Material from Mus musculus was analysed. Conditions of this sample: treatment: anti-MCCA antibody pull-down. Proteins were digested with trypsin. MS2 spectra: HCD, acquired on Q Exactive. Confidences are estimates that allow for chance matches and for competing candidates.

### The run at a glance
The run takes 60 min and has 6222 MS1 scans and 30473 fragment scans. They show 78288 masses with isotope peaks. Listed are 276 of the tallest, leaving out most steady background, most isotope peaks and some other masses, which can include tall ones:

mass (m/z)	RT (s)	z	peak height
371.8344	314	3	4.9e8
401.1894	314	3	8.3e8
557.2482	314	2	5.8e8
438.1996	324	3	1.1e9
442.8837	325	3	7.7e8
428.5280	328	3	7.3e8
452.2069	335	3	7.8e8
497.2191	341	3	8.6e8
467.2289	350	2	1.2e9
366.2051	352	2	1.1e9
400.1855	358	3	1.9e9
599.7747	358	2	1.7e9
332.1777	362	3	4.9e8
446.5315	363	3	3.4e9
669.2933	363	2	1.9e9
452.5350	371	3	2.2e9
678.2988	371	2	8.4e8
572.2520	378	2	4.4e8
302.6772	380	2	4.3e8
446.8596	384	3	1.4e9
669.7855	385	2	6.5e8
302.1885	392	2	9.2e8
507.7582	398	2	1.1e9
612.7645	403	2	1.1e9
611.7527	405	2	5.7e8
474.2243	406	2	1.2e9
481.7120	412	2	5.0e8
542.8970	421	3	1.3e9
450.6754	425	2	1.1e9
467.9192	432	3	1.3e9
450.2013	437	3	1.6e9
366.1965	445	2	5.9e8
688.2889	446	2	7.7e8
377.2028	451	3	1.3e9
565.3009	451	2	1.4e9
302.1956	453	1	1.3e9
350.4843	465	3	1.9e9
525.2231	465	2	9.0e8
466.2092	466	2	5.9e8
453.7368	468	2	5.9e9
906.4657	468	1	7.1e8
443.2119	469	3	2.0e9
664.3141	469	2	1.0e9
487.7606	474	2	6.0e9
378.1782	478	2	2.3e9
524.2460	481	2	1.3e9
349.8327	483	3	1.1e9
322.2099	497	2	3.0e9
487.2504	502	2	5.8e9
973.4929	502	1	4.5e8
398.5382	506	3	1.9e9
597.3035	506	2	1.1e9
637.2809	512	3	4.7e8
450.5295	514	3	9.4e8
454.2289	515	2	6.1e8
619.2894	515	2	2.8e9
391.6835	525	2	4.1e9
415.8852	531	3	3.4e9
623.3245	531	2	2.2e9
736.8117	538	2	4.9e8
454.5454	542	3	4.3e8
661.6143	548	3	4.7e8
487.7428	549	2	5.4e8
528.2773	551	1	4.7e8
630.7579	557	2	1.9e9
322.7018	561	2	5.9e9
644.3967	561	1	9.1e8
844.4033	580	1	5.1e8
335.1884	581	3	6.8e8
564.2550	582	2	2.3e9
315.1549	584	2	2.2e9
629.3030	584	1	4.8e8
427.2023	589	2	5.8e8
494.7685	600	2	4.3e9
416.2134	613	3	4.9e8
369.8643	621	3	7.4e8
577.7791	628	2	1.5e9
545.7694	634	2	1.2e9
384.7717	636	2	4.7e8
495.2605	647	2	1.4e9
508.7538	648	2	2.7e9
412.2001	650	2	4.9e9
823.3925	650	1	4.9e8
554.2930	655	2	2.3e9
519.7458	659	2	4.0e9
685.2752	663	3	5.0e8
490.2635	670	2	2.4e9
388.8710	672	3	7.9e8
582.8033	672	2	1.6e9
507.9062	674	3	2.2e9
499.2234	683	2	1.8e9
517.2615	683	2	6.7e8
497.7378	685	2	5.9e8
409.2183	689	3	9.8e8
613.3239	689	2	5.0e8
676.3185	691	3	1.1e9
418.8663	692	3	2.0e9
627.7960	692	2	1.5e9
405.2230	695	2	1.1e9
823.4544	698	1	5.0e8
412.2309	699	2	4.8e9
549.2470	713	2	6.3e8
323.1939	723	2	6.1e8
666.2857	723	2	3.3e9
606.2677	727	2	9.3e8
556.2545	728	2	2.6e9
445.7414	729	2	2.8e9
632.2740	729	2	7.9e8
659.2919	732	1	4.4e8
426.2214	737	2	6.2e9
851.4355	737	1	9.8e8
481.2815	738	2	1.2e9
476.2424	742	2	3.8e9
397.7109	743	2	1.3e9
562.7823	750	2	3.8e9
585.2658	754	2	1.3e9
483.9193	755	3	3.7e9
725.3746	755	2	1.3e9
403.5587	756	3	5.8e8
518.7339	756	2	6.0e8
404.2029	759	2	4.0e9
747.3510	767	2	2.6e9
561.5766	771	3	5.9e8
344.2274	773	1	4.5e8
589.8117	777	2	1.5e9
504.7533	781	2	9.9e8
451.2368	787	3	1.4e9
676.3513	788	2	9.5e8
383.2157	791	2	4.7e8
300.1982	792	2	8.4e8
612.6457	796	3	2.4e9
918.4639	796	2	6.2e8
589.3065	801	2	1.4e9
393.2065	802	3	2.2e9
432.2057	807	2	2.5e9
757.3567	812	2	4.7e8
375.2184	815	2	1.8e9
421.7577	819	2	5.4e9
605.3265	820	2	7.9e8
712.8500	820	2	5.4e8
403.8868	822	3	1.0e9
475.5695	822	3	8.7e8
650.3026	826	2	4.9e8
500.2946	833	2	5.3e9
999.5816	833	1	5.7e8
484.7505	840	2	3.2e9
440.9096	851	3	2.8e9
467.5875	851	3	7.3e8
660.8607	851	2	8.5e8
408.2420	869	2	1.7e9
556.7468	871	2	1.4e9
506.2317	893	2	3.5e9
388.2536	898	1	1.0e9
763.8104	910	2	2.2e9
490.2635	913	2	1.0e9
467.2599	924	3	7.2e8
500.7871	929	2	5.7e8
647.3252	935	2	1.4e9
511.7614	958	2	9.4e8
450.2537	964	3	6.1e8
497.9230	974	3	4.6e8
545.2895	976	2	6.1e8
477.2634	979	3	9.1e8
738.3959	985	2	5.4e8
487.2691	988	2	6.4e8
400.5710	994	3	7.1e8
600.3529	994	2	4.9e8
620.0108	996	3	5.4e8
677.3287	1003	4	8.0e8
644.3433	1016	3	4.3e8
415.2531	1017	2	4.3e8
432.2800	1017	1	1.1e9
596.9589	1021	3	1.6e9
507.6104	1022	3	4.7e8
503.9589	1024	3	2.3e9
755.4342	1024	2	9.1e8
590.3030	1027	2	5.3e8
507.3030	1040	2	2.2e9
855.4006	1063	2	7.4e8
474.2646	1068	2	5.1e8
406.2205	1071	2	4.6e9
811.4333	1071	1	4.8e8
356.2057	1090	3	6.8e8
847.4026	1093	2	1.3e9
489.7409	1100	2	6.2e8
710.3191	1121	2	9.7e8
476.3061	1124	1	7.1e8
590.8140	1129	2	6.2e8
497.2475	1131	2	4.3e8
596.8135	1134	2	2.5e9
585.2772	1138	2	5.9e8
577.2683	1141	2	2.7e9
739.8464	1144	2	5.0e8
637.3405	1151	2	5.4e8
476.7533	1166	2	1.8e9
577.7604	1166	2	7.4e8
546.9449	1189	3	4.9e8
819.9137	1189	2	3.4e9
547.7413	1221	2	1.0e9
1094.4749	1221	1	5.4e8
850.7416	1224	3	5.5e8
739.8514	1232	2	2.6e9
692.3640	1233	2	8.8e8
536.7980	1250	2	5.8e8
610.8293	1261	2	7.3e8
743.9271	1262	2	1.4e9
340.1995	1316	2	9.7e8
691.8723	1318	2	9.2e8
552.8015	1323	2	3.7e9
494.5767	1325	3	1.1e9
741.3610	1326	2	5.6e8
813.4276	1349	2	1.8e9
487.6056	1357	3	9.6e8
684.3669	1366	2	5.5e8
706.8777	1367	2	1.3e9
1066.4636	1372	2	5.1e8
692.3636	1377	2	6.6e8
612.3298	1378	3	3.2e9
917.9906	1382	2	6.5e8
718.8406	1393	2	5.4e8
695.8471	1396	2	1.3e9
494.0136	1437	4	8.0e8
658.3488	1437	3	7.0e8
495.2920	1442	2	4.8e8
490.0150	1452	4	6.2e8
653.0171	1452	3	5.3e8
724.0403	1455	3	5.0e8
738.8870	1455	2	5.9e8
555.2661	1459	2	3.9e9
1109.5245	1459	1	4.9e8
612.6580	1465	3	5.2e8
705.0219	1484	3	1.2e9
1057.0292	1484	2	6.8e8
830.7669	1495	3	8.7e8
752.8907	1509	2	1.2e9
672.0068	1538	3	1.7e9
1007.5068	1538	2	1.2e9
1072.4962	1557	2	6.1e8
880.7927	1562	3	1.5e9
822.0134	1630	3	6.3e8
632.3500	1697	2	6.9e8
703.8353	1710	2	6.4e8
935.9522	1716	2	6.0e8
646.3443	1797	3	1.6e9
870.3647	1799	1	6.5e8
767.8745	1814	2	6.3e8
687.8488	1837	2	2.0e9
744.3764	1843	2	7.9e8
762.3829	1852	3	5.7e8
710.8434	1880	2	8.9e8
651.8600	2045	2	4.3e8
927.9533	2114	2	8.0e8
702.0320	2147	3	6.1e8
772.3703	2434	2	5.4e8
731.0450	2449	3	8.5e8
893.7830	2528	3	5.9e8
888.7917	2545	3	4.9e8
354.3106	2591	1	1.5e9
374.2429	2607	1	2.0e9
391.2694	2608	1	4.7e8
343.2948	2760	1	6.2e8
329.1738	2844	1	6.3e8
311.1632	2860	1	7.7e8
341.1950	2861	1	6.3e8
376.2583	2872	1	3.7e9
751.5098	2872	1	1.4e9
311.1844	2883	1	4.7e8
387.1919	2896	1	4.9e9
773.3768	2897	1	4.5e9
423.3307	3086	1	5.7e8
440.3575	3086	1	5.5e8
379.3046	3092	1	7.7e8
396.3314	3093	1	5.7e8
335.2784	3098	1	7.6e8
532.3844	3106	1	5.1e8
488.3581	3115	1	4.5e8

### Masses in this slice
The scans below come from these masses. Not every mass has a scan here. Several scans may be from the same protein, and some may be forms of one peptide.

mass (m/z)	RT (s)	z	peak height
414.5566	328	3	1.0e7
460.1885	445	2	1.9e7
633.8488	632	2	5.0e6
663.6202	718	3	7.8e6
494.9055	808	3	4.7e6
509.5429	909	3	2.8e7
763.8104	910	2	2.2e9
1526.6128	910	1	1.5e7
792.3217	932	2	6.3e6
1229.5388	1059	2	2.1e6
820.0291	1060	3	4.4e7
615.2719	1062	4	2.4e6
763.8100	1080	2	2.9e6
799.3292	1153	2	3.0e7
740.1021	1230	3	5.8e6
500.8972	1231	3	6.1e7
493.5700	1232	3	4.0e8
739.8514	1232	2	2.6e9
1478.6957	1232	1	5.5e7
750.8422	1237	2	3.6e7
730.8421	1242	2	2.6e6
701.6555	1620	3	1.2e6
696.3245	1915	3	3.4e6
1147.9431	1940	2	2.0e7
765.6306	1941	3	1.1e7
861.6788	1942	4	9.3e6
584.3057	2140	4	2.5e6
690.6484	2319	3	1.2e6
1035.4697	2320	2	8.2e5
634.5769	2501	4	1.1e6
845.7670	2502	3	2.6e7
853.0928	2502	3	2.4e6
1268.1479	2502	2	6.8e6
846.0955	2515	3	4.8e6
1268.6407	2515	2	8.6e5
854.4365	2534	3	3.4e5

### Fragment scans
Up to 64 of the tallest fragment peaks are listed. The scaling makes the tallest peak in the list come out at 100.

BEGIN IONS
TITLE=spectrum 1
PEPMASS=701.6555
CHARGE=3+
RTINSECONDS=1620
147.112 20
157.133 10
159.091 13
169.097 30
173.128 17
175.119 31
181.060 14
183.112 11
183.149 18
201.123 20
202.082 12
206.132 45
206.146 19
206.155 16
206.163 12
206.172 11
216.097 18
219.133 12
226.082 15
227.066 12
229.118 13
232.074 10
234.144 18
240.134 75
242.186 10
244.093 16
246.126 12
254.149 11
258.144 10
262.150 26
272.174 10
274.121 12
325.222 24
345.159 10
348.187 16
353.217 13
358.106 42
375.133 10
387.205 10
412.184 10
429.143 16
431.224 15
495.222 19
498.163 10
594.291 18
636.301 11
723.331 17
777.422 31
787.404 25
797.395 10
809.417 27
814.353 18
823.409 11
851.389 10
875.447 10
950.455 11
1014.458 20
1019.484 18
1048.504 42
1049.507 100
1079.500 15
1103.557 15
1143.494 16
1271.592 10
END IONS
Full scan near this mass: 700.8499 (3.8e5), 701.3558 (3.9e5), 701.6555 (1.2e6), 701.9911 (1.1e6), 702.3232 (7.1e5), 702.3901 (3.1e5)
Plausible peptides:
* QDMAC(cam)LLKEYQEVM(ox)NSK, 99%
Fragment matches:
y1+ 147.112
y2+ 234.144
y3+ 348.187
y4+ 495.222
y5+ 594.291
y6+ 723.331
y7+ 851.389
y8+ 1014.458
y9+ 1143.494
y10+ 1271.592
y10++ 636.301
b2+ 244.093
b3+ 375.133
y4-CH4SO+ 431.224
y8-CH4SO+ 950.455
y9-CH4SO+ 1079.500
b2-H2O+ 226.082
b2-NH3+ 227.066
b3-NH3+ 358.106
b4-NH3+ 429.143
b7-H2O+ 814.353
a2+ 216.097
int(AC(cam)L) 345.159
int(C(cam)LL) 387.205

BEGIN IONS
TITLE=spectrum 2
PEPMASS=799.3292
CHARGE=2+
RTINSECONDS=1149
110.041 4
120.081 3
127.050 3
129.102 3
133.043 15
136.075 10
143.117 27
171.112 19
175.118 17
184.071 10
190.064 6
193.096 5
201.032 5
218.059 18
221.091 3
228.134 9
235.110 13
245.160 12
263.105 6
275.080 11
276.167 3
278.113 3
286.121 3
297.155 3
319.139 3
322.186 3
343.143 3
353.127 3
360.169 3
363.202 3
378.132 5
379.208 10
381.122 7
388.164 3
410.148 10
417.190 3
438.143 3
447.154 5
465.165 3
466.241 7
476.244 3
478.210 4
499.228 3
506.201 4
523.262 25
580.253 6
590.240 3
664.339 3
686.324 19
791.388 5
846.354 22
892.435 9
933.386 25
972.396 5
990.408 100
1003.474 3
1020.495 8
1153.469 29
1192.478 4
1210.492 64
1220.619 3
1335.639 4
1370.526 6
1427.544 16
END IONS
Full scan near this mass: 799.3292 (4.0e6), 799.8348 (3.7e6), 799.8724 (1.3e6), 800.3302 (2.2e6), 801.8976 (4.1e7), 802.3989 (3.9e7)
Plausible peptides:
* GLGC(cam)GYGYGC(pam)GYGSR, 65%
Fragment matches:
y1+ 175.118
y8+ 933.386
y9+ 990.408
y10+ 1153.469
y11+ 1210.492
y12+ 1370.526
y13+ 1427.544
b2+ 171.112
b3+ 228.134
b4+ 388.164
y9-H2O+ 972.396
y11-H2O+ 1192.478
b6-H2O+ 590.240
a2+ 143.117
a4+ 360.169
int(GC(cam)-CO) 190.064
int(GY-CO) 193.096
int(GC(cam)) 218.059
int(GY) 221.091
int(GC(cam)G) 275.080
int(GYG) 278.113
int(C(cam)GY) 381.122
int(GC(cam)GY) 438.143
imm C(cam) 133.043
imm Y 136.075

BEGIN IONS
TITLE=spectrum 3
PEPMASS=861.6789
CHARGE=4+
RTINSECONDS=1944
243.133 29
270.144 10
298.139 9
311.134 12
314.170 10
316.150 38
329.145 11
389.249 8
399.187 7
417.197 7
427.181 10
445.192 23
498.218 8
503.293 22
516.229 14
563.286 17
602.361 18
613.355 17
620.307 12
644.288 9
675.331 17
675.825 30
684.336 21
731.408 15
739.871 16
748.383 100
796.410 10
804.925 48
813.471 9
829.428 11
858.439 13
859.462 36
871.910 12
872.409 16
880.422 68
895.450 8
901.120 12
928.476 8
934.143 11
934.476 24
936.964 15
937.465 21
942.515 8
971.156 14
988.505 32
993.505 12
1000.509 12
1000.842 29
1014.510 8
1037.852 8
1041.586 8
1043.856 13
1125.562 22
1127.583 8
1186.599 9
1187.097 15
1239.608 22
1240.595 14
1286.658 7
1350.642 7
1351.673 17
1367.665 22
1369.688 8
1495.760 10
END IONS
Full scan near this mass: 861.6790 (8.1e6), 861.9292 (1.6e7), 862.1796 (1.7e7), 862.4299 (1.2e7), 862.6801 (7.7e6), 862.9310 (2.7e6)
Plausible peptides:
* SDLEAQVESLKEELLC(triox)LKQNHEQEVNTLR, 90%
Fragment matches:
y3+ 389.249
y4+ 503.293
y5+ 602.361
y6+ 731.408
y7+ 859.462
y8+ 988.505
y9+ 1125.562
y9++ 563.286
y10+ 1239.608
y10++ 620.307
y11+ 1367.665
y11++ 684.336
y12+ 1495.760
y12++ 748.383
y13++ 804.925
y14++ 880.422
y15++ 936.964
y16++ 993.505
y19++ 1186.599
y21++ 1286.658
y22+++ 901.120
y23+++ 934.143
y25+++ 1000.509
b3+ 316.150
b4+ 445.192
b5+ 516.229
b6+ 644.288
y11-NH3+ 1350.642
y11-H2O++ 675.331
y11-NH3++ 675.825
y12-NH3++ 739.871
y13-NH3++ 796.410
y14-NH3++ 871.910
b3-H2O+ 298.139
b4-H2O+ 427.181
b5-H2O+ 498.218
a4+ 417.197
int(LE) 243.133
int(EAQ-H2O) 311.134
int(LEA) 314.170
int(EAQ) 329.145
y14-NH3++ M+1 872.409
y23+++ M+1 934.476
y15++ M+1 937.465
y25+++ M+1 1000.842
y19++ M+1 1187.097

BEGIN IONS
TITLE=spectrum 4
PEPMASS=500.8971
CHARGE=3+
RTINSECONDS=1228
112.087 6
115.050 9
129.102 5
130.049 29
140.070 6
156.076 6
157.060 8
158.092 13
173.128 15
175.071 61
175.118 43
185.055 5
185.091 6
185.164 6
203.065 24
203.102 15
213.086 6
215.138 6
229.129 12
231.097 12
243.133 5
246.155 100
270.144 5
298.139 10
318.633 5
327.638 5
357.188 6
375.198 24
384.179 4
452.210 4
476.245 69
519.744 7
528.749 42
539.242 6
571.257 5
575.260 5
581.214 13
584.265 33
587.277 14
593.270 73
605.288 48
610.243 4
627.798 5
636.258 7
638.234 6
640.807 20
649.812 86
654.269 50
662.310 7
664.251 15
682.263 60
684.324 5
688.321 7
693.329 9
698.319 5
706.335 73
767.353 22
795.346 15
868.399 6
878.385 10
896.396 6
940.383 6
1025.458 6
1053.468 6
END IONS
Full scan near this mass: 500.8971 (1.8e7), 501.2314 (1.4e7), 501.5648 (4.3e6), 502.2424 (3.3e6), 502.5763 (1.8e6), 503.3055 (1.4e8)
Plausible peptides:
* DSLENTLTETEAR with a sodium ion in place of a proton (+21.982 Da); the site is not settled, 90%
Fragment matches:
y1+ 175.118
y2+ 246.155
y3+ 375.198
y4+ 476.245
y5+ 605.288
y6+ 706.335
y10++ 593.270
y11++ 649.812
y12++ 693.329
b2+ 203.065
b5+ 581.214
b6+ 682.263
b7+ 795.346
b8+ 896.396
y1-NH3+ 158.092
y2-NH3+ 229.129
y3-H2O+ 357.188
y5-H2O+ 587.277
y6-H2O+ 688.321
y10-H2O++ 584.265
y11-H2O++ 640.807
y12-H2O++ 684.324
b2-H2O+ 185.055
b3-H2O+ 298.139
b6-H2O+ 664.251
b8-H2O+ 878.385
a2+ 175.071
a6+ 654.269
a7+ 767.353
a8+ 868.399
int(TE-CO) 203.102
int(TE-H2O) 213.086
int(TL) 215.138
int(TE) 231.097
imm R-NH3 112.087

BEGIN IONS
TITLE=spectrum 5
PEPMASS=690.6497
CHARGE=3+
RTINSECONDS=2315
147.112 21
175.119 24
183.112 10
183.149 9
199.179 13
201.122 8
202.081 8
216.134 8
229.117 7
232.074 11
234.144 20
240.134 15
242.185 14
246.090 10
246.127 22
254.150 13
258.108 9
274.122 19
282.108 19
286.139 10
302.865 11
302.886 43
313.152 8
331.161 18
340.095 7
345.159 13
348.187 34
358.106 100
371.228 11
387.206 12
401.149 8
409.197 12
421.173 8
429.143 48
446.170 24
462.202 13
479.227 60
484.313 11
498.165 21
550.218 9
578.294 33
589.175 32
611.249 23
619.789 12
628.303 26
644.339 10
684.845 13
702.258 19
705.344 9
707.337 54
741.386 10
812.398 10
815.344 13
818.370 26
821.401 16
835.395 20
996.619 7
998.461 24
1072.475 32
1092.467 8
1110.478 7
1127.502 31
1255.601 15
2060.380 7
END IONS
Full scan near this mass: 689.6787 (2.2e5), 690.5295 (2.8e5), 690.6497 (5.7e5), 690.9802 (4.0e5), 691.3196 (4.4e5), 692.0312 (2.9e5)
Against scan 1, the neutral mass is about 33.02 Da lighter. Recurring here: scan 1's y1+, y2+ and y3+.
Plausible peptides:
* (pyro)-QDMAC(cam)LLKEYQEVMNSK, 99%
Fragment matches:
y1+ 147.112
y2+ 234.144
y3+ 348.187
y4+ 479.227
y5+ 578.294
y6+ 707.337
y7+ 835.395
y8+ 998.461
y9+ 1127.502
y10+ 1255.601
y10++ 628.303
y11++ 684.845
y12++ 741.386
y13++ 821.401
b3+ 358.106
b4+ 429.143
b5+ 589.175
b6+ 702.258
b7+ 815.344
b9+ 1072.475
y2-H2O+ 216.134
y3-NH3+ 331.161
y4-NH3+ 462.202
y7-NH3+ 818.370
y7-H2O++ 409.197
y9-NH3+ 1110.478
y10-NH3++ 619.789
y13-H2O++ 812.398
b3-H2O+ 340.095
a4+ 401.149
int(EV-CO) 201.122
int(NS) 202.081
int(EV) 229.117
int(AC(cam)) 232.074
int(LK) 242.185
int(MN) 246.090
int(C(cam)L-CO) 246.127
int(QE) 258.108
int(C(cam)L) 274.122
int(AC(cam)L) 345.159
int(LKE) 371.228
int(C(cam)LL) 387.206
int(EYQ) 421.173
int(LLKE) 484.313

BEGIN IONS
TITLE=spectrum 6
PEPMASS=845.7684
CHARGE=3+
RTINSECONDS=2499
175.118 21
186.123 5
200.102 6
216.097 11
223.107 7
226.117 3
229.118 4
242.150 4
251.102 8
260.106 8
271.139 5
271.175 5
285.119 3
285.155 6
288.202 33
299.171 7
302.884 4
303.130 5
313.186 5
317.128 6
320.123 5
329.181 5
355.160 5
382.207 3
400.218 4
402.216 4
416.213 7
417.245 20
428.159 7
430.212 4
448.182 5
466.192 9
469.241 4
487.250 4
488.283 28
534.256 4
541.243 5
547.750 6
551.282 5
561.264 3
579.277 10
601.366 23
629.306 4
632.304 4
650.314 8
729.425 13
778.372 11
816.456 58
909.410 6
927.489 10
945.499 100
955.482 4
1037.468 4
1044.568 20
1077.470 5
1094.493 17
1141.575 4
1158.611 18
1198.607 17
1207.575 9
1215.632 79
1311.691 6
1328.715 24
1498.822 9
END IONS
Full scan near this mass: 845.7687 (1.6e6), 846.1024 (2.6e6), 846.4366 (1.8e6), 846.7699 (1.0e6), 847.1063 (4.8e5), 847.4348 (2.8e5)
Plausible peptides:
* YSSQLAQMQGLIGNVESQLAEIR, 99%
Fragment matches:
y1+ 175.118
y2+ 288.202
y3+ 417.245
y4+ 488.283
y5+ 601.366
y6+ 729.425
y7+ 816.456
y8+ 945.499
y9+ 1044.568
y10+ 1158.611
y11+ 1215.632
y12+ 1328.715
y14+ 1498.822
b2+ 251.102
b4+ 466.192
b5+ 579.277
b6+ 650.314
b7+ 778.372
b8+ 909.410
b9+ 1037.468
b10+ 1094.493
b11+ 1207.575
y2-NH3+ 271.175
y3-NH3+ 400.218
y8-H2O+ 927.489
y10-NH3+ 1141.575
y11-NH3+ 1198.607
y12-NH3+ 1311.691
b3-H2O+ 320.123
b4-H2O+ 448.182
b5-H2O+ 561.264
b6-H2O+ 632.304
b10-NH3+ 1077.470
a2+ 223.107
a5+ 551.282
int(AQ) 200.102
int(SQ) 216.097
int(VE) 229.118
int(QL) 242.150
int(QM) 260.106
int(GNV) 271.139
int(SSQ-H2O) 285.119
int(IGN) 285.155
int(QGL) 299.171
int(SSQ) 303.130
int(QLA) 313.186
int(MQG) 317.128
int(SQL) 329.181
int(SSQL) 416.213
int(MQGL) 430.212

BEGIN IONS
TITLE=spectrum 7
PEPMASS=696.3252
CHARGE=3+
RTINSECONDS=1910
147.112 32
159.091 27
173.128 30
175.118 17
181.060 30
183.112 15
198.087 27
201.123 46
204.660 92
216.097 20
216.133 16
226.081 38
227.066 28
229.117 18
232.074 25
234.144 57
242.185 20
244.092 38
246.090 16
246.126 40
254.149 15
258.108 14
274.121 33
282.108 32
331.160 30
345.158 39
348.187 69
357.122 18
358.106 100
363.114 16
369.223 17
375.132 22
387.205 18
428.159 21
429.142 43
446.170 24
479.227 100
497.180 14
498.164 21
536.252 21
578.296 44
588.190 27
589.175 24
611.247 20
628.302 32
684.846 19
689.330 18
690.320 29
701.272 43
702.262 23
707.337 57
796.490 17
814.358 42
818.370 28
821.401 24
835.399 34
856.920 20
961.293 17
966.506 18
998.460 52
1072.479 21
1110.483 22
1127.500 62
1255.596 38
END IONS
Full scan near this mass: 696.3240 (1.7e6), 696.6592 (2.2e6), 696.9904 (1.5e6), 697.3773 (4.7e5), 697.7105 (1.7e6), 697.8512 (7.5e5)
Against scan 1, this peptide measures about 15.99 Da lighter. Shared peaks include that scan's b2+, b3+, y1+, y2+ and y3+. Shifted by that mass: scan 1's y4+ to 479.227, y5+ to 578.296, y6+ to 707.337, y7+ to 835.399, y8+ to 998.460.
Plausible peptides:
* QDMAC(cam)LLKEYQEVMNSK, 99%
Fragment matches:
y1+ 147.112
y2+ 234.144
y3+ 348.187
y4+ 479.227
y5+ 578.296
y6+ 707.337
y7+ 835.399
y8+ 998.460
y9+ 1127.500
y10+ 1255.596
y10++ 628.302
y11++ 684.846
y13++ 821.401
y14++ 856.920
b2+ 244.092
b3+ 375.132
b4+ 446.170
y2-H2O+ 216.133
y3-NH3+ 331.160
y6-H2O+ 689.330
y7-NH3+ 818.370
y9-NH3+ 1110.483
b2-H2O+ 226.081
b2-NH3+ 227.066
b3-H2O+ 357.122
b3-NH3+ 358.106
b4-H2O+ 428.159
b4-NH3+ 429.142
b5-H2O+ 588.190
b5-NH3+ 589.175
b6-H2O+ 701.272
b6-NH3+ 702.262
b7-H2O+ 814.358
b9-NH3+ 1072.479
b9-H2O++ 536.252
a2+ 216.097
p-H2O+++ 690.320
int(EV-CO) 201.123
int(EV) 229.117
int(AC(cam)) 232.074
int(LK) 242.185
int(MN) 246.090
int(C(cam)L-CO) 246.126
int(QE) 258.108
int(C(cam)L) 274.121
int(AC(cam)L) 345.158
int(MAC(cam)) 363.114
int(C(cam)LL) 387.205

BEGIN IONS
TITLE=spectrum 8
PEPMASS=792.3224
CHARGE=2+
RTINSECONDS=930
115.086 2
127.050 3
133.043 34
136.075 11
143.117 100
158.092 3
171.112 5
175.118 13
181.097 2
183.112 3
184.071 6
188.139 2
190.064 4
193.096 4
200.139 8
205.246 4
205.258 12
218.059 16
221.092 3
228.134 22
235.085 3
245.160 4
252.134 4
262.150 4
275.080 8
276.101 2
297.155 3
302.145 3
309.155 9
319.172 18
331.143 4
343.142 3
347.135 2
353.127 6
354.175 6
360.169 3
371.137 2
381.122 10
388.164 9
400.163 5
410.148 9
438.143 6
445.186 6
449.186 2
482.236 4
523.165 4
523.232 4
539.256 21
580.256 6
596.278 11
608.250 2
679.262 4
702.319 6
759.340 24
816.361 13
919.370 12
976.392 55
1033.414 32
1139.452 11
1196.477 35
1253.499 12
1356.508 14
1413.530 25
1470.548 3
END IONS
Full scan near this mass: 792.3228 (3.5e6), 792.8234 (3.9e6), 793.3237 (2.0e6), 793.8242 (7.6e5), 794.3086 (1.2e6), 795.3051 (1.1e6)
Plausible peptides:
* GLGC(cam)GYGYGC(cam)GYGSR, 98%
Fragment matches:
y1+ 175.118
y2+ 262.150
y3+ 319.172
y4+ 482.236
y5+ 539.256
y8+ 919.370
y9+ 976.392
y10+ 1139.452
y11+ 1196.477
y12+ 1356.508
y13+ 1413.530
b2+ 171.112
b3+ 228.134
b4+ 388.164
b5+ 445.186
b6+ 608.250
y1-NH3+ 158.092
y3-NH3+ 302.145
a2+ 143.117
a3+ 200.139
a4+ 360.169
a6+ 580.256
int(GC(cam)-CO) 190.064
int(GY-CO) 193.096
int(GC(cam)) 218.059
int(GY) 221.092
int(GC(cam)G) 275.080
int(LGC(cam)) 331.143
int(C(cam)GY) 381.122
int(GC(cam)GY) 438.143
imm C(cam) 133.043
imm Y 136.075

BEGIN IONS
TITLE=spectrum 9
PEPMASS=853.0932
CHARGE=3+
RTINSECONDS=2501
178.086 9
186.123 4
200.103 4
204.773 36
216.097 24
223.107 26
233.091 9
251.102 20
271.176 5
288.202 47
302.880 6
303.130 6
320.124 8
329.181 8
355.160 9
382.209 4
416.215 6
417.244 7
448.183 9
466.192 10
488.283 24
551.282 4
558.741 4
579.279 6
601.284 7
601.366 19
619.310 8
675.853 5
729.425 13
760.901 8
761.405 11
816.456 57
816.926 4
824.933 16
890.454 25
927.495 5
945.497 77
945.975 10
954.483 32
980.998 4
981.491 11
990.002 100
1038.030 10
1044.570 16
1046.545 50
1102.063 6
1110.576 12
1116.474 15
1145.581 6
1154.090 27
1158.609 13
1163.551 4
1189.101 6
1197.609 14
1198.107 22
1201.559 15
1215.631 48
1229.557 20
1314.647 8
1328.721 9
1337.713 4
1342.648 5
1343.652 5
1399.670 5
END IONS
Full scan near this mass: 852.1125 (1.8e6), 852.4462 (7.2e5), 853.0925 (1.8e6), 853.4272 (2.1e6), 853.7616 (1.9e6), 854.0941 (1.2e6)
Plausible peptides: unidentified

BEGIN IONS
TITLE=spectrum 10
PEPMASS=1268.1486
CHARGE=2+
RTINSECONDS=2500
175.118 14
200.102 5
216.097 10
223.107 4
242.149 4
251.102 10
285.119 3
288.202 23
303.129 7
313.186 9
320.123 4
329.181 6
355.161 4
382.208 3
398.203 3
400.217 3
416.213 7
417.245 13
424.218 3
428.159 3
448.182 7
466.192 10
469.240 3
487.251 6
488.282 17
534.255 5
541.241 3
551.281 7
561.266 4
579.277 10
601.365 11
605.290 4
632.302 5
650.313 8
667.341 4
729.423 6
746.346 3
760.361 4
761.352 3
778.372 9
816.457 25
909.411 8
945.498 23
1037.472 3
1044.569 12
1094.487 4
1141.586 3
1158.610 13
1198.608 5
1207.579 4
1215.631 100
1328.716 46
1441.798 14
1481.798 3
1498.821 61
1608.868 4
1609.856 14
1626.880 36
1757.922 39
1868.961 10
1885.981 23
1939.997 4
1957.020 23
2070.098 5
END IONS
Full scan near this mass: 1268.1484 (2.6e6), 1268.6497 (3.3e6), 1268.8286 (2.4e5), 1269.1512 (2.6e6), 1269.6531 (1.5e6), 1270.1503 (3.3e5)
The same neutral mass as scan 6, in a different charge state and at about the same time. The peaks in common include scan 6's y6+, y7+, y8+, y9+, y10+, y11+, y12+ and y14+.
Plausible peptides:
* YSSQLAQMQGLIGNVESQLAEIR, 99%
Fragment matches:
y1+ 175.118
y2+ 288.202
y3+ 417.245
y4+ 488.282
y5+ 601.365
y6+ 729.423
y7+ 816.457
y8+ 945.498
y9+ 1044.569
y10+ 1158.610
y11+ 1215.631
y12+ 1328.716
y13+ 1441.798
y14+ 1498.821
y15+ 1626.880
y16+ 1757.922
y17+ 1885.981
y18+ 1957.020
y19+ 2070.098
b2+ 251.102
b4+ 466.192
b5+ 579.277
b6+ 650.313
b7+ 778.372
b8+ 909.411
b9+ 1037.472
b10+ 1094.487
b11+ 1207.579
y3-NH3+ 400.217
y10-NH3+ 1141.586
y11-NH3+ 1198.608
y14-NH3+ 1481.798
y15-H2O+ 1608.868
y15-NH3+ 1609.856
y17-NH3+ 1868.961
y18-NH3+ 1939.997
b3-H2O+ 320.123
b4-H2O+ 448.182
b5-H2O+ 561.266
b6-H2O+ 632.302
b7-H2O+ 760.361
b7-NH3+ 761.352
a2+ 223.107
a5+ 551.281
int(AQ) 200.102
int(SQ) 216.097
int(QL) 242.149
int(SSQ-H2O) 285.119
int(SSQ) 303.129
int(QLA) 313.186
int(SQL) 329.181
int(SSQL) 416.213

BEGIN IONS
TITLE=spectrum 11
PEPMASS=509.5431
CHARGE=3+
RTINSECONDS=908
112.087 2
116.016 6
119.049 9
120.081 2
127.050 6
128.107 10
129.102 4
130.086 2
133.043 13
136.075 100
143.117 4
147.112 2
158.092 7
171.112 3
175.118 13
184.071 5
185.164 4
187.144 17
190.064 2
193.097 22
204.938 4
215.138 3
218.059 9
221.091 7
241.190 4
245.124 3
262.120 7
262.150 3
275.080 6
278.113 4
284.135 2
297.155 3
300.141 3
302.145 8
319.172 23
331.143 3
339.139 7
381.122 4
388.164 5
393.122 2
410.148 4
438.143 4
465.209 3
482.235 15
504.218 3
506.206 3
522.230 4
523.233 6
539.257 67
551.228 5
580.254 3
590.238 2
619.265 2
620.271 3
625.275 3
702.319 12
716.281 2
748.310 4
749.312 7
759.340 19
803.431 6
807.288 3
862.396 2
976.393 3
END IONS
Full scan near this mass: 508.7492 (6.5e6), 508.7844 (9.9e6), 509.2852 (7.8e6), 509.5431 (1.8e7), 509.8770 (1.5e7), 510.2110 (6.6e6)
Against scan 8, this peptide measures about 57.02 Da lighter. The peaks in common include scan 8's y1+, y2+, y3+, y4+, y5+ and y9+. Shifted by that mass: that scan's b3+ to 171.112 (b2+ here), b4+ to 331.143 (b3+ here), b5+ to 388.164 (b4+ here), b6+ to 551.228 (b5+ here).
Plausible peptides:
* LGC(cam)GYGYGC(cam)GYGSR, 99%
Fragment matches:
y1+ 175.118
y2+ 262.150
y3+ 319.172
y4+ 482.235
y5+ 539.257
y9+ 976.393
b2+ 171.112
b3+ 331.143
b4+ 388.164
b5+ 551.228
y1-NH3+ 158.092
y2-NH3+ 245.124
y3-NH3+ 302.145
y4-NH3+ 465.209
y5-NH3+ 522.230
b6-H2O+ 590.238
a2+ 143.117
a5+ 523.233
int(GC(cam)-CO) 190.064
int(GY-CO) 193.097
int(GC(cam)) 218.059
int(GY) 221.091
int(GC(cam)G) 275.080
int(GYG) 278.113
int(C(cam)GY) 381.122
int(GC(cam)GY) 438.143
imm R-NH3 112.087
imm C(cam) 133.043
imm Y 136.075

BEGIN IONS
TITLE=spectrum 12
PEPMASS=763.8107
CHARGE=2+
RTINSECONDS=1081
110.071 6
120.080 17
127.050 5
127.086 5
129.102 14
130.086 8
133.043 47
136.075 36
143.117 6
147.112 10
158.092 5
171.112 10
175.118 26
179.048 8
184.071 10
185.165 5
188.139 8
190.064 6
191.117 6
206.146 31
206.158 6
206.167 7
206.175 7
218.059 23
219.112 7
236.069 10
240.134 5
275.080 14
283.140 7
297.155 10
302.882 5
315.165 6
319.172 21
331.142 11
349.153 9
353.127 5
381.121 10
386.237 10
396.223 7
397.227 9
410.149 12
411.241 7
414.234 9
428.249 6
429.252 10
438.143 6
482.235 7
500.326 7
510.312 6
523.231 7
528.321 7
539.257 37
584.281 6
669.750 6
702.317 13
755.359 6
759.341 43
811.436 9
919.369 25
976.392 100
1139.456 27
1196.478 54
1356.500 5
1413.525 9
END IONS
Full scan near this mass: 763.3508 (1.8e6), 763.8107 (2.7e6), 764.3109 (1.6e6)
Same neutral mass as scan 11, in a different charge state, but 3 min later. The peaks in common include that scan's b2+, b3+, y1+, y3+, y4+, y5+ and y9+.
Plausible peptides:
* LGC(cam)GYGYGC(cam)GYGSR, 99%
Fragment matches:
y1+ 175.118
y3+ 319.172
y4+ 482.235
y5+ 539.257
y8+ 919.369
y9+ 976.392
y10+ 1139.456
y11+ 1196.478
y12+ 1356.500
y13+ 1413.525
b2+ 171.112
b3+ 331.142
y1-NH3+ 158.092
y12-H2O++ 669.750
a2+ 143.117
int(GC(cam)-CO) 190.064
int(GC(cam)) 218.059
int(GC(cam)G) 275.080
int(C(cam)GY) 381.121
int(GC(cam)GY) 438.143
imm C(cam) 133.043
imm Y 136.075

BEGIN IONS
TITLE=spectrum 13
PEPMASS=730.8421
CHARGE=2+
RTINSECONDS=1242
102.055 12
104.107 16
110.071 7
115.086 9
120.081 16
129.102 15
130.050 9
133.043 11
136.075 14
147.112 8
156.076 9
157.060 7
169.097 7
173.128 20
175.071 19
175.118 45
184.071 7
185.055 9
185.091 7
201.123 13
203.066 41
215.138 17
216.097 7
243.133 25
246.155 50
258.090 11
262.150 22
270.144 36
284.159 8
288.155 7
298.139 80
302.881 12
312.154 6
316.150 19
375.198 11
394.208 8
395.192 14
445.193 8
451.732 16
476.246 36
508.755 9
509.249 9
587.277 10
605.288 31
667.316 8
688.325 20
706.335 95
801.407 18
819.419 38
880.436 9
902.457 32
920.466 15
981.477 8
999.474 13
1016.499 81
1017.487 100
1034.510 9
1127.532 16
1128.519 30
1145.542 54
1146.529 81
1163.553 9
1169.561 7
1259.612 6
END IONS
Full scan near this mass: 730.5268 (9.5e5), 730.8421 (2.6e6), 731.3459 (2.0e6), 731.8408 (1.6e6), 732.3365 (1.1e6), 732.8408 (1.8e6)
Compared with scan 4, the neutral mass is about 40.00 Da lighter. Recurring here: that scan's b2+, y1+, y2+, y3+, y4+, y5+ and y6+.
Plausible peptides:
* DSLENT(-h2o)LTETEAR, 85%
Fragment matches:
y1+ 175.118
y2+ 246.155
y3+ 375.198
y4+ 476.246
y5+ 605.288
y6+ 706.335
y7+ 819.419
y8+ 902.457
y8++ 451.732
y9+ 1016.499
y9++ 508.755
y10+ 1145.542
b2+ 203.066
b3+ 316.150
b4+ 445.193
y5-H2O+ 587.277
y6-H2O+ 688.325
y7-H2O+ 801.407
y9-NH3+ 999.474
y10-H2O+ 1127.532
y10-NH3+ 1128.519
b2-H2O+ 185.055
b3-H2O+ 298.139
a2+ 175.071
a3+ 288.155
int(SL-CO) 173.128
int(SL) 201.123
int(LT) 215.138
int(LE) 243.133
imm E 102.055

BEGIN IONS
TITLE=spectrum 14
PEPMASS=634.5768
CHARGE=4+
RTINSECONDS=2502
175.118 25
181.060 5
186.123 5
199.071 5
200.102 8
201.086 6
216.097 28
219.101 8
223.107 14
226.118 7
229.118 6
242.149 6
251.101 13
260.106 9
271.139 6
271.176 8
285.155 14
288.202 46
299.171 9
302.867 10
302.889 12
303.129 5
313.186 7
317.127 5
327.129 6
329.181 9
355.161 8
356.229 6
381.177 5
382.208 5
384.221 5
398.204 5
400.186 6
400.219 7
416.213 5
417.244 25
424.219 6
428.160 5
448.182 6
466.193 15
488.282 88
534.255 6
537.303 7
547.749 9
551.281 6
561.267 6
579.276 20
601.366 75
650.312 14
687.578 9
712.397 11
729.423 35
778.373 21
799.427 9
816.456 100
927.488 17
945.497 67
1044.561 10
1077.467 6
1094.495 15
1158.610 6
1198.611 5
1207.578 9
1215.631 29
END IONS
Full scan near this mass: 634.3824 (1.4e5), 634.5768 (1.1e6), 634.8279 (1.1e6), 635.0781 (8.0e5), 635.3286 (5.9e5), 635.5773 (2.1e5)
Same neutral mass as scan 10, at another charge and at about the same time. The peaks in common include scan 10's y4+, y5+, y6+, y7+, y8+, y9+, y10+ and y11+.
Plausible peptides:
* YSSQLAQMQGLIGNVESQLAEIR, 99%
Fragment matches:
y1+ 175.118
y2+ 288.202
y3+ 417.244
y4+ 488.282
y5+ 601.366
y6+ 729.423
y7+ 816.456
y8+ 945.497
y9+ 1044.561
y10+ 1158.610
y11+ 1215.631
b2+ 251.101
b4+ 466.193
b5+ 579.276
b6+ 650.312
b7+ 778.373
b10+ 1094.495
b11+ 1207.578
y2-NH3+ 271.176
y3-NH3+ 400.219
y6-NH3+ 712.397
y7-NH3+ 799.427
y8-H2O+ 927.488
y11-NH3+ 1198.611
b4-H2O+ 448.182
b5-H2O+ 561.267
b10-NH3+ 1077.467
a2+ 223.107
a5+ 551.281
int(AQ) 200.102
int(AE) 201.086
int(SQ) 216.097
int(VE) 229.118
int(QL) 242.149
int(QM) 260.106
int(GNV) 271.139
int(IGN) 285.155
int(QGL) 299.171
int(SSQ) 303.129
int(QLA) 313.186
int(MQG) 317.127
int(SQL) 329.181
int(IGNV) 384.221
int(SSQL) 416.213

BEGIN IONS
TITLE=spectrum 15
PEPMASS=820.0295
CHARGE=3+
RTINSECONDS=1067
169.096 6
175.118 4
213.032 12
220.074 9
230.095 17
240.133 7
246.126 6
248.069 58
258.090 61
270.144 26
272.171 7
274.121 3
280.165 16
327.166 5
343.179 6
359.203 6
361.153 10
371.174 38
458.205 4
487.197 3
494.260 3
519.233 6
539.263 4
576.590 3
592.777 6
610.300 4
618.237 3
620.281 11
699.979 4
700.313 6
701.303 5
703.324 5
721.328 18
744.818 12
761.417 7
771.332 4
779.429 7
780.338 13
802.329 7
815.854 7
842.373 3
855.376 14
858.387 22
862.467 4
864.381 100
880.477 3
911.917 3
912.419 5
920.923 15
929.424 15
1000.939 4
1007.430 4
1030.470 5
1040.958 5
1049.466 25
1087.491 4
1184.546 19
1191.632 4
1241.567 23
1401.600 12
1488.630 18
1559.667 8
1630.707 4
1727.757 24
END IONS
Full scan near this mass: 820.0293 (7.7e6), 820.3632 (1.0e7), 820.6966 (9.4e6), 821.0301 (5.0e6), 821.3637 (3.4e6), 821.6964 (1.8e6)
Plausible peptides:
* SC(cam)LPC(cam)LPAASC(cam)GPGTAHTTC(cam)SPR, 99%
Fragment matches:
y1+ 175.118
y2+ 272.171
y3+ 359.203
y4+ 519.233
y5+ 620.281
y6+ 721.328
y7+ 858.387
y8+ 929.424
y9+ 1030.470
y10+ 1087.491
y11+ 1184.546
y11++ 592.777
y12+ 1241.567
y13+ 1401.600
y13++ 701.303
y14+ 1488.630
y14++ 744.818
y15+ 1559.667
y15++ 780.338
y16+ 1630.707
y16++ 815.854
y17+ 1727.757
y17++ 864.381
y18++ 920.923
y19++ 1000.939
y20++ 1049.466
y20+++ 699.979
b2+ 248.069
b3+ 361.153
b4+ 458.205
b5+ 618.237
y6-H2O+ 703.324
y15-H2O++ 771.332
y17-H2O++ 855.376
y18-H2O++ 911.917
y18-NH3++ 912.419
y20-NH3++ 1040.958
a2+ 220.074
int(PA) 169.096
int(PC(cam)-CO) 230.095
int(PAA) 240.133
int(C(cam)L-CO) 246.126
int(PC(cam)) 258.090
int(C(cam)L) 274.121
int(PAAS) 327.166
int(C(cam)LP) 371.174
int(PAASC(cam)) 487.197
int(PC(cam)LPA) 539.263
int(PC(cam)LPAA) 610.300
y20+++ M+1 700.313

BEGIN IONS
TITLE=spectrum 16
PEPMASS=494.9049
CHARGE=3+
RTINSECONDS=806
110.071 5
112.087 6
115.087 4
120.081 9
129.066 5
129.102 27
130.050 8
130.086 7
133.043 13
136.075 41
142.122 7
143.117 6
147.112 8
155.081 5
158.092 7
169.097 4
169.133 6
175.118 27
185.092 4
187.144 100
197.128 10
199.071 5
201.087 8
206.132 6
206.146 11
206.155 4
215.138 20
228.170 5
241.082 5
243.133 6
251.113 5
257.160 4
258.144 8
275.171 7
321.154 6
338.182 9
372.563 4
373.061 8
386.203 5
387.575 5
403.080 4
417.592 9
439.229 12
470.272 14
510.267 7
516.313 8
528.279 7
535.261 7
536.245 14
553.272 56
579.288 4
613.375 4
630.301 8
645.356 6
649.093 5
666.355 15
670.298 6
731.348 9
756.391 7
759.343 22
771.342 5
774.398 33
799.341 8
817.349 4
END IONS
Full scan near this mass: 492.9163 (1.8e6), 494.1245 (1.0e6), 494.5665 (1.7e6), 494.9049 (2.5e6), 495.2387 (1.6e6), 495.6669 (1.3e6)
Plausible peptides:
* (ac)-SRLEC(cam)EINTYR, 85%
Fragment matches:
y1+ 175.118
y2+ 338.182
y3+ 439.229
y4+ 553.272
y5+ 666.355
b1+ 130.050
b4+ 528.279
b6+ 817.349
y1-NH3+ 158.092
y2-NH3+ 321.154
y4-H2O+ 535.261
y4-NH3+ 536.245
b4-H2O+ 510.267
b5-H2O+ 670.298
b6-H2O+ 799.341
imm R-NH3 112.087
imm C(cam) 133.043
imm Y 136.075

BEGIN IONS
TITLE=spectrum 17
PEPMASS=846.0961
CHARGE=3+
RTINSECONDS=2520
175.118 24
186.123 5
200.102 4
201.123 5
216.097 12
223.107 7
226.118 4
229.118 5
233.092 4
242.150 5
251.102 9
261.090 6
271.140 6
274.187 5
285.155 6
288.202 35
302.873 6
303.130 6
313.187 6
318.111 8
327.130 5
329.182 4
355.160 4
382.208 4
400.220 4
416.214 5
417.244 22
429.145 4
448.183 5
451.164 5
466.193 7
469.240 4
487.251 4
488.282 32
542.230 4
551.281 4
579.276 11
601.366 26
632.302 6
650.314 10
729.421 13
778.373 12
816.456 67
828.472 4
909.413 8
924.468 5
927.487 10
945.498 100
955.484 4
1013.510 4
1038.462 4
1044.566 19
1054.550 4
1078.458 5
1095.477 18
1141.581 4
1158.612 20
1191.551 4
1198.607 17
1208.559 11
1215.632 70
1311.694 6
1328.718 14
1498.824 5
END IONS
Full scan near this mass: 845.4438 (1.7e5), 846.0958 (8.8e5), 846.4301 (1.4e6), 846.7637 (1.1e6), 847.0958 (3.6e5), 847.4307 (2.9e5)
Relative to scan 6, this peptide measures about 0.98 Da heavier. The peaks in common include that scan's y6+, y7+, y8+, y9+, y10+, y11+, y12+ and y14+. Moved by the same mass: that scan's b9+ to 1038.462, b10+ to 1095.477, b11+ to 1208.559.
Plausible peptides:
* YSSQLAQMQ(deam)GLIGNVESQLAEIR, 98%
Fragment matches:
y1+ 175.118
y2+ 288.202
y3+ 417.244
y4+ 488.282
y5+ 601.366
y6+ 729.421
y7+ 816.456
y8+ 945.498
y9+ 1044.566
y10+ 1158.612
y11+ 1215.632
y12+ 1328.718
y14+ 1498.824
b2+ 251.102
b4+ 466.193
b5+ 579.276
b6+ 650.314
b7+ 778.373
b8+ 909.413
b9+ 1038.462
b10+ 1095.477
b11+ 1208.559
y3-NH3+ 400.220
y8-H2O+ 927.487
y10-NH3+ 1141.581
y11-NH3+ 1198.607
y12-NH3+ 1311.694
b2-H2O+ 233.092
b4-H2O+ 448.183
b6-H2O+ 632.302
b10-NH3+ 1078.458
a2+ 223.107
a5+ 551.281
int(AQ) 200.102
int(VE-CO) 201.123
int(SQ) 216.097
int(VE) 229.118
int(QL) 242.150
int(MQ(deam)) 261.090
int(GNV) 271.140
int(IGN) 285.155
int(SSQ) 303.130
int(QLA) 313.187
int(MQ(deam)G) 318.111
int(SQL) 329.182
int(SSQL) 416.214

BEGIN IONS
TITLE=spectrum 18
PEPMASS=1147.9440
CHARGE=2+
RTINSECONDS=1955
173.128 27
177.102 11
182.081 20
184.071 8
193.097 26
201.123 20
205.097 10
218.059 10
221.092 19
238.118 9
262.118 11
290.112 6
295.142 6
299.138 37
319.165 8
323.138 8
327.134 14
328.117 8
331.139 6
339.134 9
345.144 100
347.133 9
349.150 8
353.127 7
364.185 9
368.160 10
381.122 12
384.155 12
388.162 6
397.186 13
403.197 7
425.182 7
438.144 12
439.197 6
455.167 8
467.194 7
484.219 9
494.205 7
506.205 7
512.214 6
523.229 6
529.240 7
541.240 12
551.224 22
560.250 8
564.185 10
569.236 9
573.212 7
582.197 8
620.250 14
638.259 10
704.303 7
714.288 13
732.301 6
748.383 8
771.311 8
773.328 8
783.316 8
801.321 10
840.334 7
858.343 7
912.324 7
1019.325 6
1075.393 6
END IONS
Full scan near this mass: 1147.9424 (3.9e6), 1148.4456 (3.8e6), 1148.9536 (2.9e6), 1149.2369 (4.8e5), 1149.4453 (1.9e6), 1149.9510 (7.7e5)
Plausible peptides:
* SLYGC(cam)GYGC(cam)GSGYGSGFGYYY, 90%
Fragment matches:
y1+ 182.081
y2+ 345.144
b2+ 201.123
b3+ 364.185
b6+ 638.259
b7+ 801.321
b8+ 858.343
b10+ 1075.393
y2-H2O+ 327.134
b4-H2O+ 403.197
b6-H2O+ 620.250
b7-H2O+ 783.316
b8-H2O+ 840.334
a2+ 173.128
a7+ 773.328
int(GFG) 262.118
int(GSGF) 349.150
int(FGY) 368.160
int(YGC(cam)) 381.122
int(GYY) 384.155
int(GFGY) 425.182
int(YGC(cam)G) 438.144
int(LYGC(cam)) 494.205

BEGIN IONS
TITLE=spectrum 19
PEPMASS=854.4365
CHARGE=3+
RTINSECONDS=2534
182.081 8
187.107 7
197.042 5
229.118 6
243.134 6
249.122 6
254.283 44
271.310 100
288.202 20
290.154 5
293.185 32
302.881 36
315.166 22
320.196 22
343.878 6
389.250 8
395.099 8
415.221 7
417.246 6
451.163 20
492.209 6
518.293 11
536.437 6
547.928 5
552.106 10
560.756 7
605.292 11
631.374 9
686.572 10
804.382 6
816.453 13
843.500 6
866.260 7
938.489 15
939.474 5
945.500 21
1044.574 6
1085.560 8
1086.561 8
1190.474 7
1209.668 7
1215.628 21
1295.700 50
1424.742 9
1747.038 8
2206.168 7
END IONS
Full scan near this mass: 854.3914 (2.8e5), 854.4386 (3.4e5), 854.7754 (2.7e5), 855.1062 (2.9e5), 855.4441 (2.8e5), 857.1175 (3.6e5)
Plausible peptides:
* (+26)-YSSQLAQMQGLIGNVESQLAEIR, 35%
Fragment matches:
y2+ 288.202
y3+ 417.246
y7+ 816.453
y8+ 945.500
y9+ 1044.574
y11+ 1215.628
b4+ 492.209
b5+ 605.292
b7+ 804.382
a2+ 249.122

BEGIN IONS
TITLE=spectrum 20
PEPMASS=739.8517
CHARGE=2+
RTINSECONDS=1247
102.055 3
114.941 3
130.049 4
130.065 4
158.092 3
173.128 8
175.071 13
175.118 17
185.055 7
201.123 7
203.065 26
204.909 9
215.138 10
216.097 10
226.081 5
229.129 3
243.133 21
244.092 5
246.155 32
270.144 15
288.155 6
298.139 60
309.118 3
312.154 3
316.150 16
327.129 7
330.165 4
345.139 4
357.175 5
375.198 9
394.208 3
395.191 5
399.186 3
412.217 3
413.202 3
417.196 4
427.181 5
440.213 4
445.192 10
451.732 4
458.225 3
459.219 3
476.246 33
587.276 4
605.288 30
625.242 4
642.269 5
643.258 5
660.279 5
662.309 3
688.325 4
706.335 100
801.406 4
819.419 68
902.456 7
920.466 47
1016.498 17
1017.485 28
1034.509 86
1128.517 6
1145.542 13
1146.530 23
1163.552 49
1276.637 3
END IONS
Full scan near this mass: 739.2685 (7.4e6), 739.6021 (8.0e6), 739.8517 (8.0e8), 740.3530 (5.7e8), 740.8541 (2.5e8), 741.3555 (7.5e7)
Relative to scan 13, this peptide measures about 18.02 Da heavier. The peaks in common include scan 13's b4+, y1+, y2+, y3+, y4+, y5+, y6+ and y7+. Moved by the same mass: that scan's y8+ to 920.466, y9+ to 1034.509, y10+ to 1163.552.
Plausible peptides:
* DSLENTLTETEAR, 99%
Fragment matches:
y1+ 175.118
y2+ 246.155
y3+ 375.198
y4+ 476.246
y5+ 605.288
y6+ 706.335
y7+ 819.419
y8+ 920.466
y9+ 1034.509
y10+ 1163.552
y11+ 1276.637
b2+ 203.065
b3+ 316.150
b4+ 445.192
b6+ 660.279
y1-NH3+ 158.092
y2-NH3+ 229.129
y4-NH3+ 459.219
y5-H2O+ 587.276
y6-H2O+ 688.325
y7-H2O+ 801.406
y8-H2O+ 902.456
y8-H2O++ 451.732
y9-H2O+ 1016.498
y9-NH3+ 1017.485
y10-H2O+ 1145.542
y10-NH3+ 1146.530
b2-H2O+ 185.055
b3-H2O+ 298.139
b4-H2O+ 427.181
b6-H2O+ 642.269
b6-NH3+ 643.258
a2+ 175.071
a3+ 288.155
a4+ 417.196
int(SL-CO) 173.128
int(SL) 201.123
int(TL) 215.138
int(NT) 216.097
int(EN-H2O) 226.081
int(LE) 243.133
int(EN) 244.092
int(SLE-H2O) 312.154
int(ENT-H2O) 327.129
int(SLE) 330.165
int(ENT) 345.139
int(LEN) 357.175
int(LENT) 458.225
imm E 102.055

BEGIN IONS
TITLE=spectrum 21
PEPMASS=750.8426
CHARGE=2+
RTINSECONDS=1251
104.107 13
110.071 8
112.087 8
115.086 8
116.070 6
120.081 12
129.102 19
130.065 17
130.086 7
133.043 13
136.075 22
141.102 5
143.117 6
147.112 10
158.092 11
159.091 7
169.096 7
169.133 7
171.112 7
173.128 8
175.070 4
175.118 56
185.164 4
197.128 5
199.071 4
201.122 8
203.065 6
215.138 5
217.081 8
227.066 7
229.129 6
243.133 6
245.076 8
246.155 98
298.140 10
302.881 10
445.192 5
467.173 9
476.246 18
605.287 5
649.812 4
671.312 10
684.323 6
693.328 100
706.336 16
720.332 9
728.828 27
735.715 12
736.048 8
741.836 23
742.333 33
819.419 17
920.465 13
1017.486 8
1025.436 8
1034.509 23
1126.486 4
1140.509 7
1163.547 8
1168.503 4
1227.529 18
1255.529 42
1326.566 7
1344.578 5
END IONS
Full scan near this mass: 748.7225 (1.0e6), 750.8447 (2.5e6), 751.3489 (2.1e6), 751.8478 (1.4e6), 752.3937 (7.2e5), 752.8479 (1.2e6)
The same neutral mass as scan 4, at another charge and at about the same time. The peaks in common include that scan's b2+, y1+, y2+, y4+, y5+, y6+, y11++ and y12++.
Plausible peptides:
* DSLENTLTETEAR and a sodium ion in place of a proton (+21.982 Da), position not fixed by the fragments, 90%
Fragment matches:
y1+ 175.118
y2+ 246.155
y4+ 476.246
y5+ 605.287
y6+ 706.336
y7+ 819.419
y8+ 920.465
y9+ 1034.509
y11++ 649.812
y12++ 693.328
b2+ 203.065
b4+ 467.173
b9+ 1025.436
b10+ 1126.486
b11+ 1255.529
b12+ 1326.566
y1-NH3+ 158.092
y2-NH3+ 229.129
y9-NH3+ 1017.486
y10-NH3+ 1168.503
y12-H2O++ 684.323
b3-H2O+ 298.140
a2+ 175.070
a11+ 1227.529
p-H2O++ 741.836
p-NH3++ 742.333
int(SL-CO) 173.128
int(TL-H2O) 197.128
int(SL) 201.122
int(TL) 215.138
imm R-NH3 112.087

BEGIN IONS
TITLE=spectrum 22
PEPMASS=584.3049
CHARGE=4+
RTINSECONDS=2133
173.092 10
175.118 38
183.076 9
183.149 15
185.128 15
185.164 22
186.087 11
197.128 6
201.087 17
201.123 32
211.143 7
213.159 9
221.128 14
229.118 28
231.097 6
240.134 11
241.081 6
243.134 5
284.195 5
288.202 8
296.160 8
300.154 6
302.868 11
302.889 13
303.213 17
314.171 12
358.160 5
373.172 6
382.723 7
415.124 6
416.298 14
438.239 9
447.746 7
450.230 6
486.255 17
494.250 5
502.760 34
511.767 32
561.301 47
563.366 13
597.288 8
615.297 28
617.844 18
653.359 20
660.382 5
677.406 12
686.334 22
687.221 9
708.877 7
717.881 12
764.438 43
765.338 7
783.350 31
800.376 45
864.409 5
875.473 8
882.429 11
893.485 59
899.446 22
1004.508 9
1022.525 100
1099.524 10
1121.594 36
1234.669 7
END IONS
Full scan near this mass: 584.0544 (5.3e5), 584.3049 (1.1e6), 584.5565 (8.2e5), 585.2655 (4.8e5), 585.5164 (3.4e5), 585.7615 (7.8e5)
Plausible peptides:
* (ac)-KSDLEANVEALVEESSFLRR, 40%
Fragment matches:
y1+ 175.118
y7++ 447.746
b3+ 373.172
b4+ 486.255
b5+ 615.297
b6+ 686.334
b7+ 800.376
b8+ 899.446
b8++ 450.230
b10+ 1099.524
b2-H2O+ 240.134
b5-H2O+ 597.288
b7-NH3+ 783.350
int(ALV) 284.195
int(LEA-H2O) 296.160
int(VEA) 300.154
int(LEA) 314.171
int(DLE) 358.160

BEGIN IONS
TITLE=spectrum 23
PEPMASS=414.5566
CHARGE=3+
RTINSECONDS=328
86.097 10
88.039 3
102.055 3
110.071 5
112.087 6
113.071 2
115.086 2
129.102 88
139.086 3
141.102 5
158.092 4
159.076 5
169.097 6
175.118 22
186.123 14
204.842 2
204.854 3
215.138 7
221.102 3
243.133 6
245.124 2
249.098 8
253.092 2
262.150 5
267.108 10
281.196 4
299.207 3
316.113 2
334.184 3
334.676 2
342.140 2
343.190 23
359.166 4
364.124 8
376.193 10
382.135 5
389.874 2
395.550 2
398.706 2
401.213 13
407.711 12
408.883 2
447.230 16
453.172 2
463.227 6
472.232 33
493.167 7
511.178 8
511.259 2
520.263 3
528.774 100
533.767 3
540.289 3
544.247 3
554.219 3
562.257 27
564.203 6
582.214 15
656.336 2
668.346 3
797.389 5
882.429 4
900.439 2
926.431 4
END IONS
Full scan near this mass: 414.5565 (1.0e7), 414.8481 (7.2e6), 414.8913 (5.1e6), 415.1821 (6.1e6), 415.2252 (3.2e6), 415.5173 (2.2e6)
Plausible peptides: no reliable match

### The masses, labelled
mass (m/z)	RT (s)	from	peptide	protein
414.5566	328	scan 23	not assigned	-
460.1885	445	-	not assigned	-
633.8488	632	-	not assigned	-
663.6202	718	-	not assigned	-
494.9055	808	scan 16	(ac)-SRLEC(cam)EINTYR	Krt33a (or a close relative), a contaminant
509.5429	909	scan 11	LGC(cam)GYGYGC(cam)GYGSR	Krtap6-5 (or a close relative), a contaminant
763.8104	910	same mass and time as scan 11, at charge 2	LGC(cam)GYGYGC(cam)GYGSR	Krtap6-5 (or a close relative), a contaminant
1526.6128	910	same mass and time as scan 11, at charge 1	LGC(cam)GYGYGC(cam)GYGSR	Krtap6-5 (or a close relative), a contaminant
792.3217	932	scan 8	GLGC(cam)GYGYGC(cam)GYGSR	Krtap6-5 (or a close relative), a contaminant
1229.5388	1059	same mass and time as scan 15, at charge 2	SC(cam)LPC(cam)LPAASC(cam)GPGTAHTTC(cam)SPR	-
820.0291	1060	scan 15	SC(cam)LPC(cam)LPAASC(cam)GPGTAHTTC(cam)SPR	-
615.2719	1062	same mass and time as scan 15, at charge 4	SC(cam)LPC(cam)LPAASC(cam)GPGTAHTTC(cam)SPR	-
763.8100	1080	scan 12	LGC(cam)GYGYGC(cam)GYGSR	Krtap6-5 (or a close relative), a contaminant
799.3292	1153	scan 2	GLGC(cam)GYGYGC(pam)GYGSR (uncertain)	Krtap6-5 (or a close relative), a contaminant, if the peptide is right
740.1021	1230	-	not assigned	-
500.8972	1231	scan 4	DSLENTLTETEAR with a sodium ion in place of a proton (+21.982 Da) (unlocalised)	-
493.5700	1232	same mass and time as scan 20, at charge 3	DSLENTLTETEAR	-
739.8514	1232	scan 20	DSLENTLTETEAR	-
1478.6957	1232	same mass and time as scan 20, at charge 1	DSLENTLTETEAR	-
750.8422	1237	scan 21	DSLENTLTETEAR + a sodium ion in place of a proton (+21.982 Da) (site open)	-
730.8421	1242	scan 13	DSLENT(-h2o)LTETEAR	-
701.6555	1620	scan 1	QDMAC(cam)LLKEYQEVM(ox)NSK	-
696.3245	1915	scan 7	QDMAC(cam)LLKEYQEVMNSK	-
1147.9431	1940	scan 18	SLYGC(cam)GYGC(cam)GSGYGSGFGYYY	Krtap6-5 (or a close relative), a contaminant
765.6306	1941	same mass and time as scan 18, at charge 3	SLYGC(cam)GYGC(cam)GSGYGSGFGYYY	Krtap6-5 (or a close relative), a contaminant
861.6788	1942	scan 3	SDLEAQVESLKEELLC(triox)LKQNHEQEVNTLR	Krt33a (or a close relative), a contaminant
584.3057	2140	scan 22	(ac)-KSDLEANVEALVEESSFLRR (only a guess)	-
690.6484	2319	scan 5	(pyro)-QDMAC(cam)LLKEYQEVMNSK	-
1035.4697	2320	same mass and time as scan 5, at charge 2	(pyro)-QDMAC(cam)LLKEYQEVMNSK	-
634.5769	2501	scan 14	YSSQLAQMQGLIGNVESQLAEIR	-
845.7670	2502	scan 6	YSSQLAQMQGLIGNVESQLAEIR	-
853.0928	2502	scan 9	not assigned	-
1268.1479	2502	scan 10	YSSQLAQMQGLIGNVESQLAEIR	-
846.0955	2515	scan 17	YSSQLAQMQ(deam)GLIGNVESQLAEIR	-
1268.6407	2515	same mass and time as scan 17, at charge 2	YSSQLAQMQ(deam)GLIGNVESQLAEIR	-
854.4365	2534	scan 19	(+26)-YSSQLAQMQGLIGNVESQLAEIR (only a guess)	-

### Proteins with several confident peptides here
- Scans 3 and 16: 2 peptides of Keratin, type I cuticular Ha3-I (Krt33a, Q8K0Y2), a common contaminant. These scans cover residues 174-202 and 347-357 of its 404 residues.
- Scans 8, 11, 12 and 18: 3 peptides of Keratin-associated protein 6-5 (Krtap6-5, Q925H3), a common contaminant. These scans cover residues 43-78 of its 78 residues. Scan 2 may belong here too.